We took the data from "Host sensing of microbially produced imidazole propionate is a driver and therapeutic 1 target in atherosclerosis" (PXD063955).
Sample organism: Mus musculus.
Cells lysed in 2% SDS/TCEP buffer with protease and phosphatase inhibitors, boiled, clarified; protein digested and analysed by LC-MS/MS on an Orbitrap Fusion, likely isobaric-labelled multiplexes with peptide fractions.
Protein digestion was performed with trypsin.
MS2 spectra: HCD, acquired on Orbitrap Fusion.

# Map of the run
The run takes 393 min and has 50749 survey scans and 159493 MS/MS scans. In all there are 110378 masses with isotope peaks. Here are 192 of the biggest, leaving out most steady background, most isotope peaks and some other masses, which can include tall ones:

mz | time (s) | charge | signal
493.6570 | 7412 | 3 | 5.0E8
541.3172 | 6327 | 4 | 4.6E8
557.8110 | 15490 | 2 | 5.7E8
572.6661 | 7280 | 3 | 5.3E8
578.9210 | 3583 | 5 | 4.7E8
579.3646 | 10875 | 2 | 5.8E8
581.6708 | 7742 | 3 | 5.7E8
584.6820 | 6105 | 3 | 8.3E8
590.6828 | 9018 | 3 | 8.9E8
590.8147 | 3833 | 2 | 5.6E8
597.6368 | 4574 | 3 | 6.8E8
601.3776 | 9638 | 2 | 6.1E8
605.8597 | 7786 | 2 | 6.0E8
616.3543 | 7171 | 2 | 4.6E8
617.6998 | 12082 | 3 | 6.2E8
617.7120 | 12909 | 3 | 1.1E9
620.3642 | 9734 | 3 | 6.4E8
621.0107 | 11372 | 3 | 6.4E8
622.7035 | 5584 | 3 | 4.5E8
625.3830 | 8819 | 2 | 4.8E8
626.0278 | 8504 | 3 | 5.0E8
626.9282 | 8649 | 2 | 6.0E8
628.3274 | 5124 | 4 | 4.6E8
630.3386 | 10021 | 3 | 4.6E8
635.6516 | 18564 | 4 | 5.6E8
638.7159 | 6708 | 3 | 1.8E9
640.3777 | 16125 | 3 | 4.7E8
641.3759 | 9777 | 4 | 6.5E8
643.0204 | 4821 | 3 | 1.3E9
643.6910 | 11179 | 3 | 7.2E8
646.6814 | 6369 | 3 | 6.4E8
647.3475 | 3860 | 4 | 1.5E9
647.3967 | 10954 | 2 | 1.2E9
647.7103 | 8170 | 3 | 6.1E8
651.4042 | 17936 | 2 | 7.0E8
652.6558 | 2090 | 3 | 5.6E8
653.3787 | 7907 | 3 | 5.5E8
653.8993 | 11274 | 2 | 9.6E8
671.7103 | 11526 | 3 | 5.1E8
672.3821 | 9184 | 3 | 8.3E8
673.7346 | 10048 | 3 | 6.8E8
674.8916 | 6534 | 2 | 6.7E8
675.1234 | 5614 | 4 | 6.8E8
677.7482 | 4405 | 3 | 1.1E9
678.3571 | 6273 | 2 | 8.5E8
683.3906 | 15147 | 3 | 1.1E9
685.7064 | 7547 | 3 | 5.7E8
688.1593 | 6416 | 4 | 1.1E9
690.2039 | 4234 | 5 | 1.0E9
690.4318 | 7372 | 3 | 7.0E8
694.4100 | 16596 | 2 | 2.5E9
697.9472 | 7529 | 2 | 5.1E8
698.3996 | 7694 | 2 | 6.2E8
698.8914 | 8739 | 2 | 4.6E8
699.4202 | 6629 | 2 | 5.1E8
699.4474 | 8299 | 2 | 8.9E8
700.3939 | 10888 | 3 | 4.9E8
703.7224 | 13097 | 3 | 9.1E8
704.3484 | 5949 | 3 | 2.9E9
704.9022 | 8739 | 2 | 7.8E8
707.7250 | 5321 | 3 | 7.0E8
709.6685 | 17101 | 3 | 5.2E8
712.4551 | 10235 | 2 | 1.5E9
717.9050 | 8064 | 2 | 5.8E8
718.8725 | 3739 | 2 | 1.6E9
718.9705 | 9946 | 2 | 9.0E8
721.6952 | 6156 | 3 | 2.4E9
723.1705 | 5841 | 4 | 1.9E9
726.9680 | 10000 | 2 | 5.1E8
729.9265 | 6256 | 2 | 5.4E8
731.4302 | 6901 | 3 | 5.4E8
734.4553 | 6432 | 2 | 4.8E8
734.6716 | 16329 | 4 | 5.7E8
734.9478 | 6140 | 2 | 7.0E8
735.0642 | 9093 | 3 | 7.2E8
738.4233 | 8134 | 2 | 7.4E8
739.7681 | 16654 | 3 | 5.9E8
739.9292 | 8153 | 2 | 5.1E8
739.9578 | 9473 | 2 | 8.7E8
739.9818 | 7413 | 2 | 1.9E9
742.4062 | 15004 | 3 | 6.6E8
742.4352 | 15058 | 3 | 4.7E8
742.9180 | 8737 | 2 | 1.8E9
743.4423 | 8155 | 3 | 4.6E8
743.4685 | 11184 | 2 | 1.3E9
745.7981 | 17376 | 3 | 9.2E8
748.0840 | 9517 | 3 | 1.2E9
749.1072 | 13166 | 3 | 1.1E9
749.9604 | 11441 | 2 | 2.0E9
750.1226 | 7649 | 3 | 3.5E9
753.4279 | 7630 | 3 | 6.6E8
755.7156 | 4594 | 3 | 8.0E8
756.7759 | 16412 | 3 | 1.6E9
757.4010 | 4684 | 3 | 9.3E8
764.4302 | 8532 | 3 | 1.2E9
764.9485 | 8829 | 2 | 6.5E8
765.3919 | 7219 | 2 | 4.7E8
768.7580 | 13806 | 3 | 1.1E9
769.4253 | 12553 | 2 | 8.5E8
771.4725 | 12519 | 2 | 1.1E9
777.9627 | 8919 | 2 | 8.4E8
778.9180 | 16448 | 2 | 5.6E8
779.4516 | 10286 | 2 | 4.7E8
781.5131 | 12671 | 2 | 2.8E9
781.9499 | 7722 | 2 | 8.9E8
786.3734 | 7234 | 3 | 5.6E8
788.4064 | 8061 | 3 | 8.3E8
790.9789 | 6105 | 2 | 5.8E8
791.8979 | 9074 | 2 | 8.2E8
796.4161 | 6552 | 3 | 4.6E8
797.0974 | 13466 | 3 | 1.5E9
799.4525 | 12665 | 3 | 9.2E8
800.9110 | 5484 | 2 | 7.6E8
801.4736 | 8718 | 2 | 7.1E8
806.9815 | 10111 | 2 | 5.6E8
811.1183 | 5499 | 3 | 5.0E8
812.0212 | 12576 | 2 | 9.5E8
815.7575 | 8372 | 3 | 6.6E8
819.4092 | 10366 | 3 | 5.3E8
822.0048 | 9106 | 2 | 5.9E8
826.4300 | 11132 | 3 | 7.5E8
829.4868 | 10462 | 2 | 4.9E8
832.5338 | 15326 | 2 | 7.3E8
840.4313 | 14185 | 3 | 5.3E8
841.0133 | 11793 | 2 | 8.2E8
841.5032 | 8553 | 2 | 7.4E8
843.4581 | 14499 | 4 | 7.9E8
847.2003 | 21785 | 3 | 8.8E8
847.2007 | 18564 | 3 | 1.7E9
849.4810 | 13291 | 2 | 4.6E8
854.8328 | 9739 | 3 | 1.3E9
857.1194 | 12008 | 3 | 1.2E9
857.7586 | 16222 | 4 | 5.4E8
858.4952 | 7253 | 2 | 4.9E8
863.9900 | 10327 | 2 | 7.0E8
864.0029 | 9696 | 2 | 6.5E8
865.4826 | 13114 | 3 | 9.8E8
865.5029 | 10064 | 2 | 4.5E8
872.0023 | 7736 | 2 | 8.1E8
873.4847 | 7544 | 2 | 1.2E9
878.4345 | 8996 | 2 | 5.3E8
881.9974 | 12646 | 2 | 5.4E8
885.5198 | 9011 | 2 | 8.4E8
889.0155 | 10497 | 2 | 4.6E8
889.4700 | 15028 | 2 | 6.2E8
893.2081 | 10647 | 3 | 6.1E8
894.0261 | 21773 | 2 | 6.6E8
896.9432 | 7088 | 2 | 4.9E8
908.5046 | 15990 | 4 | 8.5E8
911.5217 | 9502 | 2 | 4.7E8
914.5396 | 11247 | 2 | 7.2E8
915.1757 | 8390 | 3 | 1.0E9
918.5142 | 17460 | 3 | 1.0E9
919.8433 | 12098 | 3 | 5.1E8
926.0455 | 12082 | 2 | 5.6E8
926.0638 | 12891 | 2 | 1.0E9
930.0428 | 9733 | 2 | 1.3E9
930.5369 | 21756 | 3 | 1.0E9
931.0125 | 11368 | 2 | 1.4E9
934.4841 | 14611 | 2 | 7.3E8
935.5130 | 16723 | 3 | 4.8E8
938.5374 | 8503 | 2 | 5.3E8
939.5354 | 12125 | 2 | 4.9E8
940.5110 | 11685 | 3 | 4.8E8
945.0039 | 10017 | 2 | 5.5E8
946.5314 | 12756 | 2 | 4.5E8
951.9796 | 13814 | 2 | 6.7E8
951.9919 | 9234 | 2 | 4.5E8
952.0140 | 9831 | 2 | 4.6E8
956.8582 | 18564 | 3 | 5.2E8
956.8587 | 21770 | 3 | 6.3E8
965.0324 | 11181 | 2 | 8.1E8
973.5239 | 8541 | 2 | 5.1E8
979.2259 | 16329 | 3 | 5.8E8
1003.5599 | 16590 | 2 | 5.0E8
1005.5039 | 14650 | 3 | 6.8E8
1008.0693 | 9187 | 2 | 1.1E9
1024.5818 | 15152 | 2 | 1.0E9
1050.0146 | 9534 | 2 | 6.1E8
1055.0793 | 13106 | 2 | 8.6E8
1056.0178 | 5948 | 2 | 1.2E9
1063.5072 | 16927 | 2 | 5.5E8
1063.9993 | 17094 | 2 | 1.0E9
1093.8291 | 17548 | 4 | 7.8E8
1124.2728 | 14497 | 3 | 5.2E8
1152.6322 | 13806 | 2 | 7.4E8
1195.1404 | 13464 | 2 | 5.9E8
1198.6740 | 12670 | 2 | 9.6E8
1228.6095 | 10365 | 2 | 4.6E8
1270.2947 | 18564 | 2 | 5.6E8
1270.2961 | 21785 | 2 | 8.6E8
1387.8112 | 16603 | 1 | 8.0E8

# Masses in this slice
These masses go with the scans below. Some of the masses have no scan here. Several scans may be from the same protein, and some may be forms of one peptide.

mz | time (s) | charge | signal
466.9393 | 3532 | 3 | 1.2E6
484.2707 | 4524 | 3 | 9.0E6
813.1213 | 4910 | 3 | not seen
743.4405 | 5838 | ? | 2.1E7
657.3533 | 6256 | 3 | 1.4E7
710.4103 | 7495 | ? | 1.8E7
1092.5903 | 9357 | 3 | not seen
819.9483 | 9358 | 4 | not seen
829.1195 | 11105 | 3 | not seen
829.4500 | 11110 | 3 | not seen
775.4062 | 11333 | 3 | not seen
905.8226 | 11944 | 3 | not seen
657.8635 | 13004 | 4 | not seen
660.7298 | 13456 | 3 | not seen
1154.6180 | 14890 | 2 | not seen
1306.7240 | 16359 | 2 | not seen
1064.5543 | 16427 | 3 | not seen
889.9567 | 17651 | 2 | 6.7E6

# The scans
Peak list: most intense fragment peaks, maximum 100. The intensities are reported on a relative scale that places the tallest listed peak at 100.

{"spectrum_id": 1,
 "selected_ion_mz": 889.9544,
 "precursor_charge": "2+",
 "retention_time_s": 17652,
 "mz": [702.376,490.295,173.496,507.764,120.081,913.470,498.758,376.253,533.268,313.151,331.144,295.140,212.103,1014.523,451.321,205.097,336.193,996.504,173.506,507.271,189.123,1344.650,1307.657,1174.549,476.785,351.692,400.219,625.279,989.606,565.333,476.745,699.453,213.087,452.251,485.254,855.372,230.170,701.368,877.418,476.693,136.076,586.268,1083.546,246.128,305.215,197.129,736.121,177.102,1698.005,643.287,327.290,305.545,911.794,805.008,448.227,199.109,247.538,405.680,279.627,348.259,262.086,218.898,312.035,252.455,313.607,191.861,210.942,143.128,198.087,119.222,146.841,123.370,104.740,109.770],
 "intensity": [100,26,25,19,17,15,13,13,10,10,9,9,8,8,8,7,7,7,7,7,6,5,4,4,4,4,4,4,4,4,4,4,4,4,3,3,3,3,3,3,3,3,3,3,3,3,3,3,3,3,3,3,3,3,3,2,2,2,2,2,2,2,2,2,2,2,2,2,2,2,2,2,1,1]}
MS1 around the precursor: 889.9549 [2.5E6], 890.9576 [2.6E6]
Possible peptides: {"(+304.21)-ANPDPNTC(+57.02)LGVFGL": "high, 99%"}
Protein: Transformer-2 protein homolog alpha (Tra2a, Q6PFR5)
Fragment annotation:
702.376 → b4
490.295 → b2
120.081 → immonium F
913.470 → b6
376.253 → b1
313.151 → PNT internal
331.144 → C(+57.02)LG internal
295.140 → PNT-H2O internal
212.103 → NP internal
1014.523 → b7
205.097 → FG internal
336.193 → y3
996.504 → b7-H2O
189.123 → y2
1344.650 → b10
1174.549 → b8
213.087 → PD internal
586.268 → PNTC(+57.02)L internal
305.215 → cleaved tag
177.102 → FG-CO internal
643.287 → PNTC(+57.02)LG internal
348.259 → a1
262.086 → TC(+57.02) internal

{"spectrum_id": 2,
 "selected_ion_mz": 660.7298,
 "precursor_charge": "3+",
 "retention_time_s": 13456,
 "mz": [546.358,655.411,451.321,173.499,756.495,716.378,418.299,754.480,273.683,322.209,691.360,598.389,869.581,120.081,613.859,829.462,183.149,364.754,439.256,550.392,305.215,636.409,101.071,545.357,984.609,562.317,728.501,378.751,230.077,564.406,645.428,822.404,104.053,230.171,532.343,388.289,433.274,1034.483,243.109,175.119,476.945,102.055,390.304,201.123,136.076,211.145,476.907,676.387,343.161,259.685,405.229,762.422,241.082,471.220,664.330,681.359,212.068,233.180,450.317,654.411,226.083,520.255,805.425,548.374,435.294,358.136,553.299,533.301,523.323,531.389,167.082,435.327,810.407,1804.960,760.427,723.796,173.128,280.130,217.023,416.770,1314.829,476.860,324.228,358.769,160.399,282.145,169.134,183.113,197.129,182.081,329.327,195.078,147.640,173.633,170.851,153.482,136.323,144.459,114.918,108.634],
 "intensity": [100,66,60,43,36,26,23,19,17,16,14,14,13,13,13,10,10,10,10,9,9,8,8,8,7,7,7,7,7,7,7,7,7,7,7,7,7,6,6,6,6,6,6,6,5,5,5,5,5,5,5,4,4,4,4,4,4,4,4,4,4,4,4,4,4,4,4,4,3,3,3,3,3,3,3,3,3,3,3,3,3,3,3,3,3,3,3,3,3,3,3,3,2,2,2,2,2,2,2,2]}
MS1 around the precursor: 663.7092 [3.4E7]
Possible peptides: {"(+304.21)-LQPLLDNQVGFK(+304.21)": "high, 99%"}
Protein: Proteasome subunit beta type-1 (Psmb1, O09061)
Fragment annotation:
546.358 → b2
655.411 → y3
451.321 → y1
756.495 → b4
418.299 → b1
754.480 → y4
598.389 → y2
869.581 → b5
120.081 → immonium F
183.149 → PL-CO internal
439.256 → PLLD internal
305.215 → cleaved tag
101.071 → immonium Q
984.609 → b6
728.501 → a4
230.077 → DN internal
243.109 → NQ internal
390.304 → a1
211.145 → PL internal
343.161 → LDN internal
471.220 → LDNQ internal
681.359 → PLLDNQ internal
358.136 → DNQ internal
553.299 → PLLDN internal
324.228 → PLL internal

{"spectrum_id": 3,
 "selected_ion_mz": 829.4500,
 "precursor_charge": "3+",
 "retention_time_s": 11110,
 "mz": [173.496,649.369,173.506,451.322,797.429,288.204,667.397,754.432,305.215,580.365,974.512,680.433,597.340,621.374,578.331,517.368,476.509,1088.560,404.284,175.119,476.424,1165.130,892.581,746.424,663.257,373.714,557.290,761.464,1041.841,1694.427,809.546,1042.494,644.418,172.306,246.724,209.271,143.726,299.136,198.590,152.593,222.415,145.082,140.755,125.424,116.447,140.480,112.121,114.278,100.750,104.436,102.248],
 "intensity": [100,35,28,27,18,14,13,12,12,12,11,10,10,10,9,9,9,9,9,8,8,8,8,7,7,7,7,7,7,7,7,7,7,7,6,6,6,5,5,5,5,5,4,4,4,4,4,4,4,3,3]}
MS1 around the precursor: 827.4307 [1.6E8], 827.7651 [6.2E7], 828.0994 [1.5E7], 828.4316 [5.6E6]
Possible peptides: {"(+304.21)-LC(+57.02)APPMNTQTSLLSSEK(+304.21) isolated at M+1": "high, 99%"}
Protein: Ubiquitin carboxyl-terminal hydrolase 19 (Usp19, Q3UJD6)
Fragment annotation:
649.369 → b3
451.322 → y1
667.397 → y3
754.432 → y4
305.215 → cleaved tag
580.365 → y2
974.512 → b6
621.374 → a3
578.331 → b2
1088.560 → b7
746.424 → b4

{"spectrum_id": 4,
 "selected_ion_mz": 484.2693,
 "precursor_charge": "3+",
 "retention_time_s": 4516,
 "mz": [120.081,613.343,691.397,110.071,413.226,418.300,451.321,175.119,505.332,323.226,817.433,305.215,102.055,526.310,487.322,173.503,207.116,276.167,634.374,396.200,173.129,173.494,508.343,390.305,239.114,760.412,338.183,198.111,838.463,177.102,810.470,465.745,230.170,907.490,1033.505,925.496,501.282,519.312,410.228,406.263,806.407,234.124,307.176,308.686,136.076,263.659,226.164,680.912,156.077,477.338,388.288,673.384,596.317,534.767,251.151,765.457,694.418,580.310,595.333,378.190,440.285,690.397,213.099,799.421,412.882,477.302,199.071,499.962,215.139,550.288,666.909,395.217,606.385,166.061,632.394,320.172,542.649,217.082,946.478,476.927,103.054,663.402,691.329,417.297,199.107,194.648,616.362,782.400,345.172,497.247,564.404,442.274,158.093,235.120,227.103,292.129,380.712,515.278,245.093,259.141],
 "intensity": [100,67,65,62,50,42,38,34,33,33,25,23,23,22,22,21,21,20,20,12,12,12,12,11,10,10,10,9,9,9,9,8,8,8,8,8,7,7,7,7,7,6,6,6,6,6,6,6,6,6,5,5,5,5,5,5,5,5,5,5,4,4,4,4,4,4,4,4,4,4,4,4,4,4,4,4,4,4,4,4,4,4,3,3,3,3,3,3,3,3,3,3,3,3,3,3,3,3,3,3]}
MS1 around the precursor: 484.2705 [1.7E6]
Possible peptides: {"(+304.21)-LSEGFSIHTR": "high, 99%"}
Protein: Proteasome subunit beta type-1 (Psmb1, O09061)
Fragment annotation:
120.081 → immonium F
613.343 → y5
691.397 → b4
110.071 → immonium H
413.226 → y3
418.300 → b1
175.119 → y1
505.332 → b2
817.433 → y7
305.215 → cleaved tag
102.055 → immonium E
526.310 → y4
487.322 → b2-H2O
207.116 → y3 2+
276.167 → y2
634.374 → b3
396.200 → y3-NH3
390.305 → a1
239.114 → HT internal
760.412 → y6
338.183 → SIH internal
198.111 → y3-H2O 2+
838.463 → b5
810.470 → a5
907.490 → b6-H2O
1033.505 → y9
925.496 → b6
307.176 → y5 2+
263.659 → y4 2+
477.338 → a2
673.384 → b4-H2O
596.317 → y5-NH3
251.151 → IH internal
595.333 → y5-H2O
799.421 → y7-H2O
199.071 → SE-H2O internal
395.217 → y3-H2O
606.385 → a3
320.172 → SIH-H2O internal
217.082 → SE internal
946.478 → y8
663.402 → a4
616.362 → b3-H2O
345.172 → y9 3+
158.093 → y1-NH3
292.129 → GFS internal
380.712 → y6 2+
259.141 → y2-NH3

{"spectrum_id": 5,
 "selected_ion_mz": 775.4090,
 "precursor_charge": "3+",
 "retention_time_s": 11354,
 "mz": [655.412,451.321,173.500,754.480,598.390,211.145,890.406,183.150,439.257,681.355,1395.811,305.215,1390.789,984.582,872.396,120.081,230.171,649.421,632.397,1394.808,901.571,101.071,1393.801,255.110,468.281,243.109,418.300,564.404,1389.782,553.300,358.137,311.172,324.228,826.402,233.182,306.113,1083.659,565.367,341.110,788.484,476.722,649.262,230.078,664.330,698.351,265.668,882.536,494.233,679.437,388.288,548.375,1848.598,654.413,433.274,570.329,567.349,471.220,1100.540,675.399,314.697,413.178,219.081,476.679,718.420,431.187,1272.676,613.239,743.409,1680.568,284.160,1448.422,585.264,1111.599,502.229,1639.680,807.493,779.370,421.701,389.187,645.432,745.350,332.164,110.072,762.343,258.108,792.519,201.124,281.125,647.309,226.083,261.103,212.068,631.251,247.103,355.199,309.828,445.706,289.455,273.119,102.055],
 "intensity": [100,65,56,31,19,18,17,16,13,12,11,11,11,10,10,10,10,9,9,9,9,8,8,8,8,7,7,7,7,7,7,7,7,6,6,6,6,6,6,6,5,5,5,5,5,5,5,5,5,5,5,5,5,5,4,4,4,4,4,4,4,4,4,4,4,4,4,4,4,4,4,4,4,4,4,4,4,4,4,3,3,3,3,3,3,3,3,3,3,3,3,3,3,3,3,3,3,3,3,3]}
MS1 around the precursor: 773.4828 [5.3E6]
Compared with scan 2, the neutral mass is about 344.04 Da heavier. Recurring here: scan 2's y1, y2, y3 and y4. Moved by the same mass: scan 2's b1 to 762.343 (b9 here), b2 to 890.406 (b10 here), b4 to 1100.540 (b12 here).
Possible peptides: {"AGGSASAM(+15.99)LQPLLDNQVGFK(+304.21)": "high, 99%"}
Protein: Proteasome subunit beta type-1 (Psmb1, O09061)
Fragment annotation:
655.412 → y3
451.321 → y1
754.480 → y4
598.390 → y2
890.406 → b10
439.257 → PLLD internal
681.355 → PLLDNQ internal
305.215 → cleaved tag
872.396 → b10-H2O
120.081 → immonium F
101.071 → a2
255.110 → b4-H2O
553.300 → PLLDN internal
358.137 → DNQ internal
324.228 → PLL internal
826.402 → b10-CH4SO
306.113 → SAM(+15.99) internal
649.262 → b8
698.351 → b9-CH4SO
882.536 → y5
471.220 → LDNQ internal
1100.540 → b12
413.178 → b6-H2O
431.187 → b6
585.264 → b8-CH4SO
1111.599 → y7
502.229 → b7
389.187 → M(+15.99)LQ internal
332.164 → AM(+15.99)L internal
762.343 → b9
631.251 → b8-H2O
273.119 → b4

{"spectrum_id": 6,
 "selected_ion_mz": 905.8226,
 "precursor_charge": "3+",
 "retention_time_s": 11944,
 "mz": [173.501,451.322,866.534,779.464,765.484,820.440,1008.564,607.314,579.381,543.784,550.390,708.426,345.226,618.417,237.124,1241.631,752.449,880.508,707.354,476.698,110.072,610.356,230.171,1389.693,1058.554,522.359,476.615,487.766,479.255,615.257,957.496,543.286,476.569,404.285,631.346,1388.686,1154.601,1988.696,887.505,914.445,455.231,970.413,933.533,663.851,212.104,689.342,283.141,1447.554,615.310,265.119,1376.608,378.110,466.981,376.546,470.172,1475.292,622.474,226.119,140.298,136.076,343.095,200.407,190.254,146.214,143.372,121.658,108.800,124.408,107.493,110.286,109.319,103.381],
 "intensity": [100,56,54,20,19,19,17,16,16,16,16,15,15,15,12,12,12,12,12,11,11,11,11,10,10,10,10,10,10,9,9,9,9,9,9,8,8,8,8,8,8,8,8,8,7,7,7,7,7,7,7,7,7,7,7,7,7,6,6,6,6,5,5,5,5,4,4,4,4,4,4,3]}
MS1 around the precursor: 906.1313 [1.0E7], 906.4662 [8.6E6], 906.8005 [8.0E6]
Possible peptides: {"(+304.21)-VTLFTPQGATGGC(+57.02)IGATAEGAK(+304.21)": "high, 99%"}
Protein: UPF3 regulator of nonsense transcripts homolog B (yeast) (Upf3b, Q3ULL6)
Fragment annotation:
451.322 → y1
866.534 → b5
779.464 → y5
765.484 → b4
1008.564 → y8
579.381 → y3
708.426 → y4
618.417 → b3
880.508 → y6
522.359 → y2
404.285 → b1
933.533 → y7-H2O
283.141 → PQG internal
Likely interfering peptide: (+304.21)-DGETIHQQLAQMGDLEAIDVAR (3+), giving y3 345.226, b4 707.354, b5 820.440, b6 957.496, y10 1058.554, y13 1388.686

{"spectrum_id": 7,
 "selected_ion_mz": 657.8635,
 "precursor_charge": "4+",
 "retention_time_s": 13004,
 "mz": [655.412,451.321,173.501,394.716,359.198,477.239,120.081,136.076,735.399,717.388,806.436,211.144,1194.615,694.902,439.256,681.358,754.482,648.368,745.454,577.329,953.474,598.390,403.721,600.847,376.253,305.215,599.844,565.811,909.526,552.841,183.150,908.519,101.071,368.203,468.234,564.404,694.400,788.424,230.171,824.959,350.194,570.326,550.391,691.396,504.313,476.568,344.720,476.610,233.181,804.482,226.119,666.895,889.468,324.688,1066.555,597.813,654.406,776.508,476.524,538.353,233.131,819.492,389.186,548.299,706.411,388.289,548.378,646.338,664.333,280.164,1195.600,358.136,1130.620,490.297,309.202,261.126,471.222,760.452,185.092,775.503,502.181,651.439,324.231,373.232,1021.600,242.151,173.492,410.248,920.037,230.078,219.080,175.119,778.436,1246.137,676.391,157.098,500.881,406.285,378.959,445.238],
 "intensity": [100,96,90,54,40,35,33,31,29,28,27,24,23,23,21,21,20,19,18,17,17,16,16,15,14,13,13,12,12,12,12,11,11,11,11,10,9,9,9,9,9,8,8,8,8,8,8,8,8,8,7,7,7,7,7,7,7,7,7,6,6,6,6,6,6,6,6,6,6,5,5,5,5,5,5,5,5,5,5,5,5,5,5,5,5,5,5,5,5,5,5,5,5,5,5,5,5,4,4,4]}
Against scan 5, this peptide measures about 304.22 Da heavier. Shared peaks include scan 5's y1, y2, y3 and y4. Moved by the same mass: scan 5's b4 to 577.329, b6 to 735.399, b7 to 806.436, b8 to 953.474, b9 to 1066.555.
Possible peptides: {"(+304.21)-AGGSASAM(+15.99)LQPLLDNQVGFK(+304.21)": "high, 99%"}
Protein: Proteasome subunit beta type-1 (Psmb1, O09061)
Fragment annotation:
655.412 → y3
451.321 → y1
120.081 → immonium F
735.399 → b6
717.388 → b6-H2O
806.436 → b7
1194.615 → b10
439.256 → PLLD internal
681.358 → PLLDNQ internal
754.482 → y4
648.368 → b5
577.329 → b4
953.474 → b8
598.390 → y2
376.253 → b1
305.215 → cleaved tag
101.071 → immonium Q
788.424 → b7-H2O
889.468 → b8-CH4SO
1066.555 → b9
389.186 → M(+15.99)LQ internal
358.136 → DNQ internal
1130.620 → b10-CH4SO
490.297 → b3
471.222 → LDNQ internal
324.231 → PLL internal
778.436 → a7

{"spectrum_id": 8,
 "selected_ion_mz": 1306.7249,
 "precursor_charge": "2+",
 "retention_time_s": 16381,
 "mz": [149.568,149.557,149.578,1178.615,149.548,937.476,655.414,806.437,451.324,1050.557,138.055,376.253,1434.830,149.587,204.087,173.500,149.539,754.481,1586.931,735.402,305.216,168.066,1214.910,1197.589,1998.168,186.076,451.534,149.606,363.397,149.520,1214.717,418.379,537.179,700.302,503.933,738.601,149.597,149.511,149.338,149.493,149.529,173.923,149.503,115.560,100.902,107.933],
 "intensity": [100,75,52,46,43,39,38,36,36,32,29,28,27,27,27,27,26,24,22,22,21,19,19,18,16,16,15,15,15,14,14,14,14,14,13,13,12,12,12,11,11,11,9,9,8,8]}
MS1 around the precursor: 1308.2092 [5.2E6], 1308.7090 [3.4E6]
Compared with scan 7, the neutral mass is about 15.99 Da lighter. Recurring here: that scan's b1, b6, b7, y1, y3 and y4. Moved by the same mass: that scan's b8 to 937.476, b9 to 1050.557, b10 to 1178.615.
Possible peptides: {"(+304.21)-AGGSASAMLQPLLDNQVGFK(+304.21)": "fairly high, 90%"}
Protein: Proteasome subunit beta type-1 (Psmb1, O09061)
Fragment annotation:
1178.615 → b10
937.476 → b8
655.414 → y3
806.437 → b7
451.324 → y1
1050.557 → b9
376.253 → b1
1434.830 → y10
754.481 → y4
735.402 → b6
305.216 → cleaved tag

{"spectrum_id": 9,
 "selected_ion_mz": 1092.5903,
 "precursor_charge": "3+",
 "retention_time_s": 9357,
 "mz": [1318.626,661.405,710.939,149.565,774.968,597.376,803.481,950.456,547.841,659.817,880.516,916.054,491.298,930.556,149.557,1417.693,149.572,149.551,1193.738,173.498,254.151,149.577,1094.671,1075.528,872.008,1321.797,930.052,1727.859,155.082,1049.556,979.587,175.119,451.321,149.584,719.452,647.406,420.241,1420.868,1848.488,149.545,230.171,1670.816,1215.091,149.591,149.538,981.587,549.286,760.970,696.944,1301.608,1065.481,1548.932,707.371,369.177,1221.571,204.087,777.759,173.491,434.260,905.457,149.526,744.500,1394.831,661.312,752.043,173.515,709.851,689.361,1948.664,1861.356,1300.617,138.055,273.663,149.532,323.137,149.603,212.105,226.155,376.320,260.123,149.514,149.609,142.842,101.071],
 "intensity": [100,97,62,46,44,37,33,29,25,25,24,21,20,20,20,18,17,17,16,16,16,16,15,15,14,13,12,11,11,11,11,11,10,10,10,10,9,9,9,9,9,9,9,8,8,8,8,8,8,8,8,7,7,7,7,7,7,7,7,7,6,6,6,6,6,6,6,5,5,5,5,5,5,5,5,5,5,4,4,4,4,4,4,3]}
Possible peptides: {"(+304.21)-DK(+304.21)ELVQVQGPGVVPGVDNESASSSIR": "fairly high, 90%"}
Protein: Proton-activated chloride channel (Pacc1, Q9D771)
Fragment annotation:
1318.626 → y13
661.405 → b6 2+
710.939 → b7 2+
774.968 → b8 2+
597.376 → b5 2+
803.481 → b9 2+
950.456 → y9
547.841 → b4 2+
659.817 → y13 2+
880.516 → b11 2+
491.298 → b3 2+
930.556 → b12 2+ M+1
1417.693 → y14
1193.738 → b5
254.151 → PGV internal
1094.671 → b4
872.008 → b11-NH3 2+
1321.797 → b6
930.052 → b12 2+
1727.859 → y18
155.082 → GP internal
979.587 → b13 2+
175.119 → y1
420.241 → b1
1420.868 → b7
981.587 → b3
1301.608 → y13-NH3
1065.481 → y10
1548.932 → b8
707.371 → y7
369.177 → PGVD internal
1221.571 → y12
689.361 → y7-H2O
1300.617 → y13-H2O
212.105 → GPG internal
101.071 → immonium Q

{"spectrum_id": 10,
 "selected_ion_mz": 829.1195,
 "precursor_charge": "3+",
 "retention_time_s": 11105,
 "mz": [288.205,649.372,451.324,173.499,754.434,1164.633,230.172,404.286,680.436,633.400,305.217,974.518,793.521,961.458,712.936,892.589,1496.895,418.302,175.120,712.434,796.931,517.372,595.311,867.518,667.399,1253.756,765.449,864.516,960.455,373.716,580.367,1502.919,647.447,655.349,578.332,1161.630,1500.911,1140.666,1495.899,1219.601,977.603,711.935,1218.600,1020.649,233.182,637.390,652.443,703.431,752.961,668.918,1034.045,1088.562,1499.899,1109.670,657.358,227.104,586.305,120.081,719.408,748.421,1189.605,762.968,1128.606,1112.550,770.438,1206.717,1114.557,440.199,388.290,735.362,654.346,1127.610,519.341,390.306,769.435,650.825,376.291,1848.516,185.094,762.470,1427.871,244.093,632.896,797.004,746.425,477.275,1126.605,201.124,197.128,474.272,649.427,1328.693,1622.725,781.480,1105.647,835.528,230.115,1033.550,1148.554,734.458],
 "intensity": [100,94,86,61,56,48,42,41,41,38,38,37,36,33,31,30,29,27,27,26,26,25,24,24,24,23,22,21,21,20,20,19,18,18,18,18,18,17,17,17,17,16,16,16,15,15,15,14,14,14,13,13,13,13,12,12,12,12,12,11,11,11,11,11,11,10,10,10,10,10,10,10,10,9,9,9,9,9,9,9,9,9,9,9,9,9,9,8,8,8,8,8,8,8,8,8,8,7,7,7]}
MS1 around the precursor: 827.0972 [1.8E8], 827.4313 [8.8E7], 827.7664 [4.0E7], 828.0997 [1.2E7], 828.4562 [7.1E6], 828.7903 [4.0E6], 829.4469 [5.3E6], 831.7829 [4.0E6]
Possible peptides: {"(+304.21)-LC(+57.02)APPMNTQTSLLSSEK(+304.21)": "fairly high, 90%"}
Protein: Ubiquitin carboxyl-terminal hydrolase 19 (Usp19, Q3UJD6)
Fragment annotation:
649.372 → b3
451.324 → y1
754.434 → y4
305.217 → cleaved tag
974.518 → b6
418.302 → b1
867.518 → y5
667.399 → y3
580.367 → y2
578.332 → b2
1088.562 → b7
1189.605 → b8
440.199 → PPMN internal
390.306 → a1
746.425 → b4

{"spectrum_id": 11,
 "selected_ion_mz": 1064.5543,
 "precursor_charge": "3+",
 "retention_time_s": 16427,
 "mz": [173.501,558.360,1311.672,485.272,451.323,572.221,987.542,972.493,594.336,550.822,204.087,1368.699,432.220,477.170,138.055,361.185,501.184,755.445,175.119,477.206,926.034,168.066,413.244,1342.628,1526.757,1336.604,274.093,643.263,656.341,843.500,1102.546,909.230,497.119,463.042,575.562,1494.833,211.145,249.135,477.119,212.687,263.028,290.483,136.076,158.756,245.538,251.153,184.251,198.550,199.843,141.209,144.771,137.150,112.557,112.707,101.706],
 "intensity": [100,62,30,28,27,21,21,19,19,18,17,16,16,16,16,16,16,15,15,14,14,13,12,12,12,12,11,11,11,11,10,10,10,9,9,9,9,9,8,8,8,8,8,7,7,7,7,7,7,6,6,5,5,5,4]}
Possible peptides: {"(+304.21)-GPVPSTSGLSSEM(+15.99)LASGPIEGC(+57.02)PLLAGER isolated at M+2": "fairly high, 90%"}
Protein: Ubiquitin carboxyl-terminal hydrolase 19 (Usp19, Q3UJD6)
Fragment annotation:
558.360 → b3
1311.672 → y12
987.542 → b8
972.493 → y9
1368.699 → y13
432.220 → y4
361.185 → y3
755.445 → y7
175.119 → y1
477.206 → SEM(+15.99)L internal
1526.757 → y15
656.341 → y12 2+
843.500 → b6

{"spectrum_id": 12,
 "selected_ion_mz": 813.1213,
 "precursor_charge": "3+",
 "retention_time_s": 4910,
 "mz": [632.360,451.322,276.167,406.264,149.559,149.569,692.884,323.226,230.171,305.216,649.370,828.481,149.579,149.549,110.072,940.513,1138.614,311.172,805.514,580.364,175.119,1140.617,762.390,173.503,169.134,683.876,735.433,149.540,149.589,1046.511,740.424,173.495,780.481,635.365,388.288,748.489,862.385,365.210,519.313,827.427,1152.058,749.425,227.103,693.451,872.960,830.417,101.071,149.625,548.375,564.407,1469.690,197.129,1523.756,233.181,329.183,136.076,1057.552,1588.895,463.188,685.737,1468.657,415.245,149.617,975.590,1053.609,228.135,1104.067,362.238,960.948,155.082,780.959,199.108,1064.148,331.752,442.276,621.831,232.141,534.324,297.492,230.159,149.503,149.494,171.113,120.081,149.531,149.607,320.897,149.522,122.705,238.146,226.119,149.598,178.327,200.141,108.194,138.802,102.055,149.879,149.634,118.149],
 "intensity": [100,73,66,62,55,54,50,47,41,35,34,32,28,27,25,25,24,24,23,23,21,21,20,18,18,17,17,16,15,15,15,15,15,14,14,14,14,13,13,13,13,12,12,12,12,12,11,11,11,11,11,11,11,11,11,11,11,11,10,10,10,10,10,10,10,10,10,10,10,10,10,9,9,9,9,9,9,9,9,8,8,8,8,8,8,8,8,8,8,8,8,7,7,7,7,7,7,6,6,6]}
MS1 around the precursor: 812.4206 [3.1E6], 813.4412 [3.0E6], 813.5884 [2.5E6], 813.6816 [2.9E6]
Possible peptides: {"(+304.21)-K(+304.21)SENTESIC(+57.02)SLEK(+304.21)": "high, 99%"}
Protein: UPF3 regulator of nonsense transcripts homolog B (yeast) (Upf3b, Q3ULL6)
Fragment annotation:
451.322 → y1
692.884 → b7 2+
305.216 → cleaved tag
649.370 → b6 2+
940.513 → y5
580.364 → y2
683.876 → b7-H2O 2+
740.424 → b8-H2O 2+
780.481 → y4
749.425 → b8 2+
693.451 → y3
872.960 → b10 2+
534.324 → b4 2+
102.055 → immonium E

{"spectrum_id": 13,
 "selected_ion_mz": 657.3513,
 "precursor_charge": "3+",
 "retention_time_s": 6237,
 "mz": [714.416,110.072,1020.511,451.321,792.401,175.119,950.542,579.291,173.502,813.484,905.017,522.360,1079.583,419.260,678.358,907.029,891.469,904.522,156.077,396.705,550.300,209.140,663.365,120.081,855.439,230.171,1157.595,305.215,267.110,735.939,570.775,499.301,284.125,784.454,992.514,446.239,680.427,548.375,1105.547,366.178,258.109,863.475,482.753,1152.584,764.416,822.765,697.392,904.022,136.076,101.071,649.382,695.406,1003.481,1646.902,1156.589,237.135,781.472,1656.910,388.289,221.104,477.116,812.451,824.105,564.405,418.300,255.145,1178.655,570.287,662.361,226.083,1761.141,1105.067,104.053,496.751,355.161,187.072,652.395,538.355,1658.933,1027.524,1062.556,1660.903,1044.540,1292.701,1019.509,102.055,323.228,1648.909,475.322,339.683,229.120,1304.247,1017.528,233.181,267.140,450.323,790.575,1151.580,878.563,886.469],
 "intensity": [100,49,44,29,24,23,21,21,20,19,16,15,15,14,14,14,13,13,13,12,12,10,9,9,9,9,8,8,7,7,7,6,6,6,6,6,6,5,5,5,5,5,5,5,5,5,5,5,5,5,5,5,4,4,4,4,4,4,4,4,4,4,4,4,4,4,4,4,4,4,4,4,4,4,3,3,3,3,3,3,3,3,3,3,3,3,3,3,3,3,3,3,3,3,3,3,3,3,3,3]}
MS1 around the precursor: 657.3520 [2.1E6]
Possible peptides: {"(+304.21)-NMQNVEHVPLTLDR": "high, 99%"}
Protein: Proteasome subunit beta type-1 (Psmb1, O09061)
Fragment annotation:
714.416 → y6
110.072 → immonium H
1020.511 → b6
792.401 → b4
175.119 → y1
950.542 → y8
579.291 → b7 2+
813.484 → y7
1079.583 → y9
419.260 → b1
678.358 → b3
891.469 → b5
550.300 → b2
209.140 → HV-CO internal
305.215 → cleaved tag
267.110 → EH internal
570.775 → b7-NH3 2+
992.514 → a6
366.178 → VEH internal
863.475 → a5
697.392 → y6-NH3
101.071 → immonium Q
1003.481 → b6-NH3
237.135 → HV internal
1178.655 → y10
570.287 → b7-H2O 2+
104.053 → immonium M
1062.556 → y9-NH3
1292.701 → y11
102.055 → immonium E
229.120 → VE internal

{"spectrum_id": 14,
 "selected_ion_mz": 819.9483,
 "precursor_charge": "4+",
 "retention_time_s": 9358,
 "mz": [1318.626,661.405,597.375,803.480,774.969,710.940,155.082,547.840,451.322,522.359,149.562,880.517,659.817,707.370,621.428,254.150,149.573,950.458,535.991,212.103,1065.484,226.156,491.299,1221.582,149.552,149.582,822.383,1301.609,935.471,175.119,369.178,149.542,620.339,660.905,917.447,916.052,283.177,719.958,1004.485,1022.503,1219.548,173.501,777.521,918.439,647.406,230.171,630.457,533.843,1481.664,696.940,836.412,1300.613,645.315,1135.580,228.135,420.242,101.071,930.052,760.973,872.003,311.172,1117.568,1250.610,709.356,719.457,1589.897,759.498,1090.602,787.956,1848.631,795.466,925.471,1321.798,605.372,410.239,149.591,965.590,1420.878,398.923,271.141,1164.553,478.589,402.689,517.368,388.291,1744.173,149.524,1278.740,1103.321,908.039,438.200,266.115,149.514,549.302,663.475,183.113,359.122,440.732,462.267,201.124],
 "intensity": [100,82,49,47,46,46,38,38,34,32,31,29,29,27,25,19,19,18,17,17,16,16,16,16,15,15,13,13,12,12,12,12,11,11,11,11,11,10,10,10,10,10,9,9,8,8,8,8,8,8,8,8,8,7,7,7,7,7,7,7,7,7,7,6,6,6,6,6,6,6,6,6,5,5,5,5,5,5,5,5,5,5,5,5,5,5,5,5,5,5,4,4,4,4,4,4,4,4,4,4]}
Possible peptides: {"(+304.21)-DK(+304.21)ELVQVQGPGVVPGVDNESASSSIR isolated at M+1": "high, 99%"}
Protein: Proton-activated chloride channel (Pacc1, Q9D771)
Fragment annotation:
1318.626 → y13
661.405 → b6 2+
597.375 → b5 2+
803.480 → b9 2+
774.969 → b8 2+
710.940 → b7 2+
155.082 → GP internal
547.840 → b4 2+
880.517 → b11 2+
659.817 → y13 2+
707.370 → y7
254.150 → PGV internal
950.458 → y9
212.103 → GPG internal
1065.484 → y10
491.299 → b3 2+
1221.582 → y12
1301.609 → y13-NH3
175.119 → y1
369.178 → PGVD internal
620.339 → y6
836.412 → y8
1300.613 → y13-H2O
228.135 → VQ internal
420.242 → b1
101.071 → immonium Q
930.052 → b12 2+
872.003 → b11-NH3 2+
311.172 → GPGV internal
709.356 → y14 2+
1321.798 → b6
1420.878 → b7
1164.553 → y11
549.302 → y5
183.113 → SI-H2O internal
359.122 → DNE internal
462.267 → y4
201.124 → SI internal

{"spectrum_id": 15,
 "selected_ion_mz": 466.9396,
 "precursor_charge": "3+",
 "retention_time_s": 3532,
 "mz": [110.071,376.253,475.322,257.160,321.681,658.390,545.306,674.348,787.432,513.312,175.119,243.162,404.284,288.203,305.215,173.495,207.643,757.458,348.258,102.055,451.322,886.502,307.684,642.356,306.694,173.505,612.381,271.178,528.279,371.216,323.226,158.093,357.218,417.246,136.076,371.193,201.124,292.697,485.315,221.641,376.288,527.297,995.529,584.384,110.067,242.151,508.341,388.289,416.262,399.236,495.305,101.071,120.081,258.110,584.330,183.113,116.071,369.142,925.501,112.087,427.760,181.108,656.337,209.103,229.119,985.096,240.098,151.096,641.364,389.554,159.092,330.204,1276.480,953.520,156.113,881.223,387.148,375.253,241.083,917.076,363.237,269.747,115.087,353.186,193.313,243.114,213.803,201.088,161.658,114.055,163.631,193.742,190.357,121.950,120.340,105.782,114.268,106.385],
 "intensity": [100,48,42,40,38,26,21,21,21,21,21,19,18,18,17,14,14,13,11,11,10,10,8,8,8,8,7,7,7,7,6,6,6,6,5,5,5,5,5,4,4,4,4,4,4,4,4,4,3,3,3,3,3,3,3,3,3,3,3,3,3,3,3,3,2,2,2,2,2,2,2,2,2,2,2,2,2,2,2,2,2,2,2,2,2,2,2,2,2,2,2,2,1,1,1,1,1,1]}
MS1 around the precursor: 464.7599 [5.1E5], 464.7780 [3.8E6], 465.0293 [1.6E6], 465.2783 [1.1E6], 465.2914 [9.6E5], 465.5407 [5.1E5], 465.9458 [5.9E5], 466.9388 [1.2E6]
Possible peptides: {"(+304.21)-AHEVLQELR": "high, 99%"}
Protein: F-box only protein 28 (Fbxo28, Q8BIG4)
Fragment annotation:
110.071 → immonium H
376.253 → b1
257.160 → b2 2+
321.681 → b3 2+
658.390 → y5
545.306 → y4
513.312 → b2
175.119 → y1
288.203 → y2
305.215 → cleaved tag
757.458 → y6
348.258 → a1
102.055 → immonium E
886.502 → y7
642.356 → b3
271.178 → y2-NH3
528.279 → y4-NH3
371.216 → b4 2+
158.093 → y1-NH3
417.246 → y3
371.193 → LQE internal
201.124 → EV-CO internal
485.315 → a2
527.297 → y4-H2O
242.151 → LQ internal
399.236 → y3-H2O
495.305 → b2-H2O
101.071 → immonium Q
258.110 → QE internal
112.087 → immonium R-NH3
427.760 → b5 2+
229.119 → EV internal
240.098 → QE-H2O internal
641.364 → y5-NH3

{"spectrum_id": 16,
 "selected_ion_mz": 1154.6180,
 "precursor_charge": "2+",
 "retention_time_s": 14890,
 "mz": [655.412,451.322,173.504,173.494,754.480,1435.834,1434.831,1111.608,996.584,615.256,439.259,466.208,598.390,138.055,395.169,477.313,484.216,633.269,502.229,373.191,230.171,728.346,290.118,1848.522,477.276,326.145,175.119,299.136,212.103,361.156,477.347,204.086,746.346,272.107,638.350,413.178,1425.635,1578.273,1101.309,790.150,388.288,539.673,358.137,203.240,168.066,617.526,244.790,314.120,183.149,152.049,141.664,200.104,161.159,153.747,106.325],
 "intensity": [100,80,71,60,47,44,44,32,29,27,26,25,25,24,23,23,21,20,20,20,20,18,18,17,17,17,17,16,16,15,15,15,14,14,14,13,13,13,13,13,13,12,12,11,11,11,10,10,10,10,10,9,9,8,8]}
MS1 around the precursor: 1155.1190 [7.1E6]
Compared with scan 8, the neutral mass is about 304.21 Da lighter. Recurring here: scan 8's y1, y3, y4 and y10. Moved by the same mass: that scan's b7 to 502.229, b8 to 633.269, b9 to 746.346.
Possible peptides: {"AGGSASAMLQPLLDNQVGFK(+304.21)": "high, 99%"}
Protein: Proteasome subunit beta type-1 (Psmb1, O09061)
Fragment annotation:
655.412 → y3
451.322 → y1
754.480 → y4
1435.834 → y10 M+1
1434.831 → y10
1111.608 → y7
996.584 → y6
615.256 → b8-H2O
439.259 → PLLD internal
598.390 → y2
484.216 → b7-H2O
633.269 → b8
502.229 → b7
373.191 → MLQ internal
728.346 → b9-H2O
290.118 → SAM internal
326.145 → b5-H2O
361.156 → ASAM internal
746.346 → b9
272.107 → SAM-H2O internal
413.178 → b6-H2O
358.137 → DNQ internal

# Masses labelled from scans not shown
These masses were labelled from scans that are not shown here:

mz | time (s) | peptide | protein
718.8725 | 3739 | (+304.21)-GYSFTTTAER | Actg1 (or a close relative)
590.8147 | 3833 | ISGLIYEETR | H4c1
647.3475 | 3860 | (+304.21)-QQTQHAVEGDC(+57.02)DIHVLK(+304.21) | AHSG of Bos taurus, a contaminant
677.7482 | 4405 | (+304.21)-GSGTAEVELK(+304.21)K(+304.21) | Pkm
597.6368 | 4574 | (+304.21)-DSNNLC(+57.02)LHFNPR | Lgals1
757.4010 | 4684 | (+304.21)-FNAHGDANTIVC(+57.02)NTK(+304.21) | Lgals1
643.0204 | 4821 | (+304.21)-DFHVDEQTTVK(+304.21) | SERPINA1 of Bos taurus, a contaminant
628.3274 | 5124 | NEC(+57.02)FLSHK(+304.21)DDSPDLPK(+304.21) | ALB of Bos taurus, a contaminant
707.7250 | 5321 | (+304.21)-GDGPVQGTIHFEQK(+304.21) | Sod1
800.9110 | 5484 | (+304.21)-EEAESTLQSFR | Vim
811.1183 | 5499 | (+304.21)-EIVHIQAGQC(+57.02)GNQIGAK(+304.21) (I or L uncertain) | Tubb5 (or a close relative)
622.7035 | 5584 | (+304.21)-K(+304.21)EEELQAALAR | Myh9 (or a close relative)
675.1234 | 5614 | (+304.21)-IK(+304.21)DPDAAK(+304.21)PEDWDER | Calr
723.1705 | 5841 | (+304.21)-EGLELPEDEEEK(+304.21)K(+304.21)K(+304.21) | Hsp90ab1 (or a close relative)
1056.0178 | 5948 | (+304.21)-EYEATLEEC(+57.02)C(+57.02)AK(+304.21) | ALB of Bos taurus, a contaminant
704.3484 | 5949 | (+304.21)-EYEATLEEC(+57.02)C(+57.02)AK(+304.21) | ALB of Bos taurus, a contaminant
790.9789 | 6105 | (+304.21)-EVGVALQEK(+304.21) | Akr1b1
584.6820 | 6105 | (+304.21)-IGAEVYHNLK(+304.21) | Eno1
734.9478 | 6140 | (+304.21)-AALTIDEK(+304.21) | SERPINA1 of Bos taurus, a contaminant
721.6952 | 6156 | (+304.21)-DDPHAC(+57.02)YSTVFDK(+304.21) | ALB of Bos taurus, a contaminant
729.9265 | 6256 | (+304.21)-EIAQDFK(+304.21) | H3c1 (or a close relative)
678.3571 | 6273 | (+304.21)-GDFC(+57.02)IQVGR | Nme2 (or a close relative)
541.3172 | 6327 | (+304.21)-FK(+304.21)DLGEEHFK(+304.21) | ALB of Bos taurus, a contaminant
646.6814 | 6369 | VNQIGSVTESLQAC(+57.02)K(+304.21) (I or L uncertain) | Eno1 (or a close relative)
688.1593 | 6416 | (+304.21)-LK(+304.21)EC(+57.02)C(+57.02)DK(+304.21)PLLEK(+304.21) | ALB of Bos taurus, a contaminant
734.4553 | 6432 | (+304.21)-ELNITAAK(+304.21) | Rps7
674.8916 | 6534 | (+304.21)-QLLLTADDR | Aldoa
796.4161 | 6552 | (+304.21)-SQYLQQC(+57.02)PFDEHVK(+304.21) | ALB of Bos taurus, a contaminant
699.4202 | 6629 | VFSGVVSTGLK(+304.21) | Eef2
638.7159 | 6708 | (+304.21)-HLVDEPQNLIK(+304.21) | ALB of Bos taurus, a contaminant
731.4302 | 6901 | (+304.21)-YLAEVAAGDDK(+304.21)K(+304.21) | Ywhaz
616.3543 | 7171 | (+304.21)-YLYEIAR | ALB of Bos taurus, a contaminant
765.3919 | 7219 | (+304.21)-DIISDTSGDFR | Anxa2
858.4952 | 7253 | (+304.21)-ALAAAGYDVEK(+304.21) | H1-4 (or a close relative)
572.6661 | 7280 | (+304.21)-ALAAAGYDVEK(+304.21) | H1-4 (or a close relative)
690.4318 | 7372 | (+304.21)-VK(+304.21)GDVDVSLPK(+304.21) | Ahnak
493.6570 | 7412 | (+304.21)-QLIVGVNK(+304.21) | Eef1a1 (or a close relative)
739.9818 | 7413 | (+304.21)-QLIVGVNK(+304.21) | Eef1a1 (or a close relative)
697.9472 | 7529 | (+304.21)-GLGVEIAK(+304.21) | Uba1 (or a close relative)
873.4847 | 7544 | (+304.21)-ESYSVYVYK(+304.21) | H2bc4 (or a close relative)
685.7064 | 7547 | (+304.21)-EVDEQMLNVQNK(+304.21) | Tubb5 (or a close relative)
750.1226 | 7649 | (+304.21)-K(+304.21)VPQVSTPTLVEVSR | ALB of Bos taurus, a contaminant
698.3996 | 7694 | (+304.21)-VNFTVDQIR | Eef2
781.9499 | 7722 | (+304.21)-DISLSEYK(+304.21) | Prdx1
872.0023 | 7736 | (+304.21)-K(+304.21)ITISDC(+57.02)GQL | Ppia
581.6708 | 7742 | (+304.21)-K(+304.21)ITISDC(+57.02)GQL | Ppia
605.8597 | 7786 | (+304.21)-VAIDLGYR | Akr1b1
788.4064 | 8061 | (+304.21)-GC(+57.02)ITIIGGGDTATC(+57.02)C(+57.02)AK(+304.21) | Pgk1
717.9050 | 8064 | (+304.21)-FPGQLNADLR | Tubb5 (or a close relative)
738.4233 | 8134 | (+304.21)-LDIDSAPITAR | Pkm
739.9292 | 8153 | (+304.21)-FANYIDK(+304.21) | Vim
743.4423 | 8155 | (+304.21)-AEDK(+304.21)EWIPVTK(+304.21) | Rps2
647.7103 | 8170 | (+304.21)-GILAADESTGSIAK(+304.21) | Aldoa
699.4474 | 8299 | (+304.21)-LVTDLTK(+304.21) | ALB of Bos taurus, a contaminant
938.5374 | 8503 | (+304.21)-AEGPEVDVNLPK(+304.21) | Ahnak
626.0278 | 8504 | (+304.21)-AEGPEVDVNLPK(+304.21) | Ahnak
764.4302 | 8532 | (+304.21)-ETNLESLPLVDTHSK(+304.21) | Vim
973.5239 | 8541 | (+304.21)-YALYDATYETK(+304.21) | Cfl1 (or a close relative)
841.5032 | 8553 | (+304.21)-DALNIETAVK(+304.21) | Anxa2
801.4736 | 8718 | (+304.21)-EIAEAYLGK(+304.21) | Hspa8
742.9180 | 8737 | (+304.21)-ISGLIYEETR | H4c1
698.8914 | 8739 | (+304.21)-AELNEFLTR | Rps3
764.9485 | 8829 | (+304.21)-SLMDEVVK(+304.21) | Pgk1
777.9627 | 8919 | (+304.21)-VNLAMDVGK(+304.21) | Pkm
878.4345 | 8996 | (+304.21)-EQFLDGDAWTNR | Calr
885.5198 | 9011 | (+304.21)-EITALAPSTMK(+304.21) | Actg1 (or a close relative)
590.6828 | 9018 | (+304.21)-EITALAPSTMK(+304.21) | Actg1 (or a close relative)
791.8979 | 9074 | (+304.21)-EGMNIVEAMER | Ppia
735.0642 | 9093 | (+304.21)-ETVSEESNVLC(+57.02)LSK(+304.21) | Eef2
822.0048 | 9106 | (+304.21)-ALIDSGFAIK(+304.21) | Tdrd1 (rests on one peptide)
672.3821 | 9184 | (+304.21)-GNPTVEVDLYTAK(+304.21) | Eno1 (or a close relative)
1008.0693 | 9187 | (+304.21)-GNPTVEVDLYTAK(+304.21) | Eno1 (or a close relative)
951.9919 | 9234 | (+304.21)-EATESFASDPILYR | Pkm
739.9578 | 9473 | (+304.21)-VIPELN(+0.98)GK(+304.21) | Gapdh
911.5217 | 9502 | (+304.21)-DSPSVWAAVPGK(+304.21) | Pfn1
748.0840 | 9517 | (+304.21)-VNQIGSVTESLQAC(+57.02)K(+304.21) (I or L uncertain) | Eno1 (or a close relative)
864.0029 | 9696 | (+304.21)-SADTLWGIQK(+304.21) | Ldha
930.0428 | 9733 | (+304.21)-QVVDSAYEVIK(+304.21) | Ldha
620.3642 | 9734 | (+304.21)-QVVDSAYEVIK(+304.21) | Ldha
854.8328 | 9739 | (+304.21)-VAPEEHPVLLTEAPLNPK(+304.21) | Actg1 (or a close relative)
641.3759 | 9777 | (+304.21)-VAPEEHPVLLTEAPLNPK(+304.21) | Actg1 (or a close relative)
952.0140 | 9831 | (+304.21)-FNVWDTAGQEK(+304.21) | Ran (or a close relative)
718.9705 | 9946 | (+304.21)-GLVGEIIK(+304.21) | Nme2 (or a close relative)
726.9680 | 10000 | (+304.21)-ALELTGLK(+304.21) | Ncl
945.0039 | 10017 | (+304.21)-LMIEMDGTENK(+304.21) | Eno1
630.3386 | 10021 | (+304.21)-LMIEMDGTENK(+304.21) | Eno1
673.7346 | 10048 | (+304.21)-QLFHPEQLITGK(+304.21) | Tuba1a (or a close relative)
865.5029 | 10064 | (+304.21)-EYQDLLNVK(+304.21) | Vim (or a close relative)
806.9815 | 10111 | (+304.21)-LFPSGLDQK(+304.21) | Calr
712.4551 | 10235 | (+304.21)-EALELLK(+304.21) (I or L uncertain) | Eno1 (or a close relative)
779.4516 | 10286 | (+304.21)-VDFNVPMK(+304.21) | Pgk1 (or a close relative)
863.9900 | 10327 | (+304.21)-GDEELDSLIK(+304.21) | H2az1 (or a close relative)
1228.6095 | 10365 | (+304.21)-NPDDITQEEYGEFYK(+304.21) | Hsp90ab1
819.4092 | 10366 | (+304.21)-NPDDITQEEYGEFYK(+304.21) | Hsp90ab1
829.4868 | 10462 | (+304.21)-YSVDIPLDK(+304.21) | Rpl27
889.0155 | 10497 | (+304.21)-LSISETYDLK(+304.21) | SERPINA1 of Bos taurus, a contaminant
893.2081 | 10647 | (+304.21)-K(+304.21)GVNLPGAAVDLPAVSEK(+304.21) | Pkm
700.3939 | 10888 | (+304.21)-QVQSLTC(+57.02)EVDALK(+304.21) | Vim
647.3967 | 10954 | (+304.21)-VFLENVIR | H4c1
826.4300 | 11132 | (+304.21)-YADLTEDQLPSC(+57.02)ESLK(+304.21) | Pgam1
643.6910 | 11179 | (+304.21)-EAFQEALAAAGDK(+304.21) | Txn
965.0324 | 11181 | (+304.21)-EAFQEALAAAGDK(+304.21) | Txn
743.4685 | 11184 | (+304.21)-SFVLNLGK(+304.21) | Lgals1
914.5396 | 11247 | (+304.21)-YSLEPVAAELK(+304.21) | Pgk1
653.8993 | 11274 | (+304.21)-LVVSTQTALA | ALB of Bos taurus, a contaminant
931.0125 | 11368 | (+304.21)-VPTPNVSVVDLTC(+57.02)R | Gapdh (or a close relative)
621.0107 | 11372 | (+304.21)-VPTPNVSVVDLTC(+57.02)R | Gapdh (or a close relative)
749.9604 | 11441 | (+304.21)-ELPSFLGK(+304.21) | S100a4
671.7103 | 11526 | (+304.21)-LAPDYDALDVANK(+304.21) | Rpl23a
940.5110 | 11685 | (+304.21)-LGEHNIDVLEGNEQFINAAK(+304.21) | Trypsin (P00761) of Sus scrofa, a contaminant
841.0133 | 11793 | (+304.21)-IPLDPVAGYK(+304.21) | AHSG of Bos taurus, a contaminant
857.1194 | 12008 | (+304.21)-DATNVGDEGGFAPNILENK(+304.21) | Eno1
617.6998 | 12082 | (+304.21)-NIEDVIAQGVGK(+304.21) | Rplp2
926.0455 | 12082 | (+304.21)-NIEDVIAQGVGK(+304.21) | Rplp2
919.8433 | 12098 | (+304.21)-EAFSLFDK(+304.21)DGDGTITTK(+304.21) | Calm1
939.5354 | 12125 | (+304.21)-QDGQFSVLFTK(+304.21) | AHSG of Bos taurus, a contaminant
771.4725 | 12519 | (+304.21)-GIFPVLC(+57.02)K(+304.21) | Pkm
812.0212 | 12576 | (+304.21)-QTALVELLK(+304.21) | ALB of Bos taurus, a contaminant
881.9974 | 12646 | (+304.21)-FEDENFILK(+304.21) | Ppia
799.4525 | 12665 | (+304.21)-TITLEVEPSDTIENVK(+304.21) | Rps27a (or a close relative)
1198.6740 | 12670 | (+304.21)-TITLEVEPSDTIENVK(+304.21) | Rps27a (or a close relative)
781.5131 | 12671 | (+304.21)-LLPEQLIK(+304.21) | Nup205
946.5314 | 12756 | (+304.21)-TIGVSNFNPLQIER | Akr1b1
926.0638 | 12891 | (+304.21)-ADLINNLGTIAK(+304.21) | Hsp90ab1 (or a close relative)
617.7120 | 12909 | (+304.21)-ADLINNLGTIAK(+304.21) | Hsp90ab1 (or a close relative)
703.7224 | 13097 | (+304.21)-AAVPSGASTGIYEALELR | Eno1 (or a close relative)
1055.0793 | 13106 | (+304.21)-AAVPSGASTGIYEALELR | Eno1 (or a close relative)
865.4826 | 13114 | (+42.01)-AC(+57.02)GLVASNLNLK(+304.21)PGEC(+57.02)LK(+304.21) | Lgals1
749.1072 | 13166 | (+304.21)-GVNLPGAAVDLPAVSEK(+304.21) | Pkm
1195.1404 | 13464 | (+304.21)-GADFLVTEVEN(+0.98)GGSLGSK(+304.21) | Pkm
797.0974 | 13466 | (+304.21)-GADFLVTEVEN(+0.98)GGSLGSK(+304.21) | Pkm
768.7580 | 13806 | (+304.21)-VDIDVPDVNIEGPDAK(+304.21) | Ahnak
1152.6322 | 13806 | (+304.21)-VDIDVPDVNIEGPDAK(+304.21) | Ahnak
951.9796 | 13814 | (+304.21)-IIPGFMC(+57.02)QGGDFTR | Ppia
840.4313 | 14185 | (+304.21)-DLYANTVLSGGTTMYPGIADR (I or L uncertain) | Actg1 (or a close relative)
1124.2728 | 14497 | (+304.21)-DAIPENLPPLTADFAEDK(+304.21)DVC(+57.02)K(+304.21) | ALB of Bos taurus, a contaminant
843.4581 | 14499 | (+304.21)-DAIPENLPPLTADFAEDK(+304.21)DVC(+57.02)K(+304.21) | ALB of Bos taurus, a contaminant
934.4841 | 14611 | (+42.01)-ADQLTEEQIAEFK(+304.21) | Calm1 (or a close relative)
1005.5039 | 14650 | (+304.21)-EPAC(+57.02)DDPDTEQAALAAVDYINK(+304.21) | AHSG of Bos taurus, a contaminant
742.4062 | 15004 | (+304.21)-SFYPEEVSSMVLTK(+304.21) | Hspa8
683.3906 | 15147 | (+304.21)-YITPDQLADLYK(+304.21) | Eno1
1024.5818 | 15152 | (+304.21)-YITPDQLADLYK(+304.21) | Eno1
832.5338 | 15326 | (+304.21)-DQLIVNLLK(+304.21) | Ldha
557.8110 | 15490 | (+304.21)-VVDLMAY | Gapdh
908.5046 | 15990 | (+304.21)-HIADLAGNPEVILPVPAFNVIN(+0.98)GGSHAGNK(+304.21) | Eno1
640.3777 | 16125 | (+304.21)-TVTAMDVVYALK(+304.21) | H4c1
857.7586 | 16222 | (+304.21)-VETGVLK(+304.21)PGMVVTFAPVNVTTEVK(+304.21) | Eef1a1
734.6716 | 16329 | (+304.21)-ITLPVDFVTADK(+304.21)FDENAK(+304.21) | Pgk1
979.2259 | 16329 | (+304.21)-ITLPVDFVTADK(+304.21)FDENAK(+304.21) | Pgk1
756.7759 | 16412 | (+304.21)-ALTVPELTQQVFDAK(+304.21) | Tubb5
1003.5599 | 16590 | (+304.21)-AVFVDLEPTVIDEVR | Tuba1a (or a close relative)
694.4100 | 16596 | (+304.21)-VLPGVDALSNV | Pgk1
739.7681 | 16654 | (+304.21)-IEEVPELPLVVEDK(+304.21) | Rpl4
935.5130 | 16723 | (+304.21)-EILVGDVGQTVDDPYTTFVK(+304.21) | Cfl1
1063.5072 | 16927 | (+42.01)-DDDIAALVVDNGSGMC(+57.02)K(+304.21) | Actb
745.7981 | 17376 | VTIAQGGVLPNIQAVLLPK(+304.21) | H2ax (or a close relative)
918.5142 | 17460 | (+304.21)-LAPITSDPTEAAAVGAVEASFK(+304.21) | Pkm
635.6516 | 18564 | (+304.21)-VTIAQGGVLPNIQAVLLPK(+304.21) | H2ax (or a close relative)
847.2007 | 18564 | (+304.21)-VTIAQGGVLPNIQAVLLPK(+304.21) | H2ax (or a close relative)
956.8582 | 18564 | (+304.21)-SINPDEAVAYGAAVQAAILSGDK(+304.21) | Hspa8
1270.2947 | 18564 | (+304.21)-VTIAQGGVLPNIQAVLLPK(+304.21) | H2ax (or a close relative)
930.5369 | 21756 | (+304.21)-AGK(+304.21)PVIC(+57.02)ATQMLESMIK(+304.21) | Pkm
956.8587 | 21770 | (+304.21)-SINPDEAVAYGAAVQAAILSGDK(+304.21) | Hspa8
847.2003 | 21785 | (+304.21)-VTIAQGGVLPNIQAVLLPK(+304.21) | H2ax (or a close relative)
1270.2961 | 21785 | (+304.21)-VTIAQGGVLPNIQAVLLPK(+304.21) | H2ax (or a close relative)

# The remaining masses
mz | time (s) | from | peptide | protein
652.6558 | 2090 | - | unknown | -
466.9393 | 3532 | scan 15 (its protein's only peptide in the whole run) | (+304.21)-AHEVLQELR | Fbxo28 (rests on one peptide)
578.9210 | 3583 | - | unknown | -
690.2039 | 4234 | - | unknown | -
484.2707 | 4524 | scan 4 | (+304.21)-LSEGFSIHTR | Psmb1
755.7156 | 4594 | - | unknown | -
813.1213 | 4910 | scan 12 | (+304.21)-K(+304.21)SENTESIC(+57.02)SLEK(+304.21) | Upf3b
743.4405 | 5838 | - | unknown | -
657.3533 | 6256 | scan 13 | (+304.21)-NMQNVEHVPLTLDR | Psmb1
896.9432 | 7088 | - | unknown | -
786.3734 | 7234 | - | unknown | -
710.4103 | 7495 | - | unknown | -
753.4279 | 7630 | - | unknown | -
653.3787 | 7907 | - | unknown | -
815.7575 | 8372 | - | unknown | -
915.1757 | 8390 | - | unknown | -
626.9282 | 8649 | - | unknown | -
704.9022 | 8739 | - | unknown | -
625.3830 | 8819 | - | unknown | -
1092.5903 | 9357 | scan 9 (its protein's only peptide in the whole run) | (+304.21)-DK(+304.21)ELVQVQGPGVVPGVDNESASSSIR | Pacc1 (rests on one peptide)
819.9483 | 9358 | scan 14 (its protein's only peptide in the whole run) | (+304.21)-DK(+304.21)ELVQVQGPGVVPGVDNESASSSIR isolated at M+1 | Pacc1 (rests on one peptide)
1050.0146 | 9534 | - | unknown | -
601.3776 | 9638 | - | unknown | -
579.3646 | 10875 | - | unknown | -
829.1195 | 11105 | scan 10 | (+304.21)-LC(+57.02)APPMNTQTSLLSSEK(+304.21) | Usp19
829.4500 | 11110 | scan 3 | (+304.21)-LC(+57.02)APPMNTQTSLLSSEK(+304.21) isolated at M+1 | Usp19
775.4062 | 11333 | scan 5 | AGGSASAM(+15.99)LQPLLDNQVGFK(+304.21) | Psmb1
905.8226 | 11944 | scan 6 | (+304.21)-VTLFTPQGATGGC(+57.02)IGATAEGAK(+304.21) | Upf3b
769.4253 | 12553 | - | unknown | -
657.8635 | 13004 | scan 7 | (+304.21)-AGGSASAM(+15.99)LQPLLDNQVGFK(+304.21) | Psmb1
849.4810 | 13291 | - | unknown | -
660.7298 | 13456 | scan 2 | (+304.21)-LQPLLDNQVGFK(+304.21) | Psmb1
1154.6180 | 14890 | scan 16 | AGGSASAMLQPLLDNQVGFK(+304.21) | Psmb1
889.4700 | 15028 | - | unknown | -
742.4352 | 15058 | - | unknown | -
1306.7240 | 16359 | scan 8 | (+304.21)-AGGSASAMLQPLLDNQVGFK(+304.21) | Psmb1
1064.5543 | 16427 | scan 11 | (+304.21)-GPVPSTSGLSSEM(+15.99)LASGPIEGC(+57.02)PLLAGER isolated at M+2 | Usp19
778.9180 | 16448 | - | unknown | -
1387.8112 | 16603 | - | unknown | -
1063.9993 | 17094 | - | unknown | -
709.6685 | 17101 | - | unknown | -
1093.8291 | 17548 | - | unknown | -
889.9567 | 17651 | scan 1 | (+304.21)-ANPDPNTC(+57.02)LGVFGL | Tra2a
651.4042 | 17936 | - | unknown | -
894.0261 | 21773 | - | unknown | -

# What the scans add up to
- Scans 2, 4, 5, 7, 8, 13 and 16: 4 peptides of Proteasome subunit beta type-1 (Psmb1, O09061). These scans cover residues 56-65 and 164-197 of its 240 residues.
- Scans 3, 10 and 11: 2 peptides of Ubiquitin carboxyl-terminal hydrolase 19 (Usp19, Q3UJD6). These scans cover residues 247-263 and 978-1006 of its 1360 residues.
- Scans 6 and 12: 2 peptides of UPF3 regulator of nonsense transcripts homolog B (yeast) (Upf3b, Q3ULL6). These scans cover residues 14-35 and 395-407 of its 472 residues.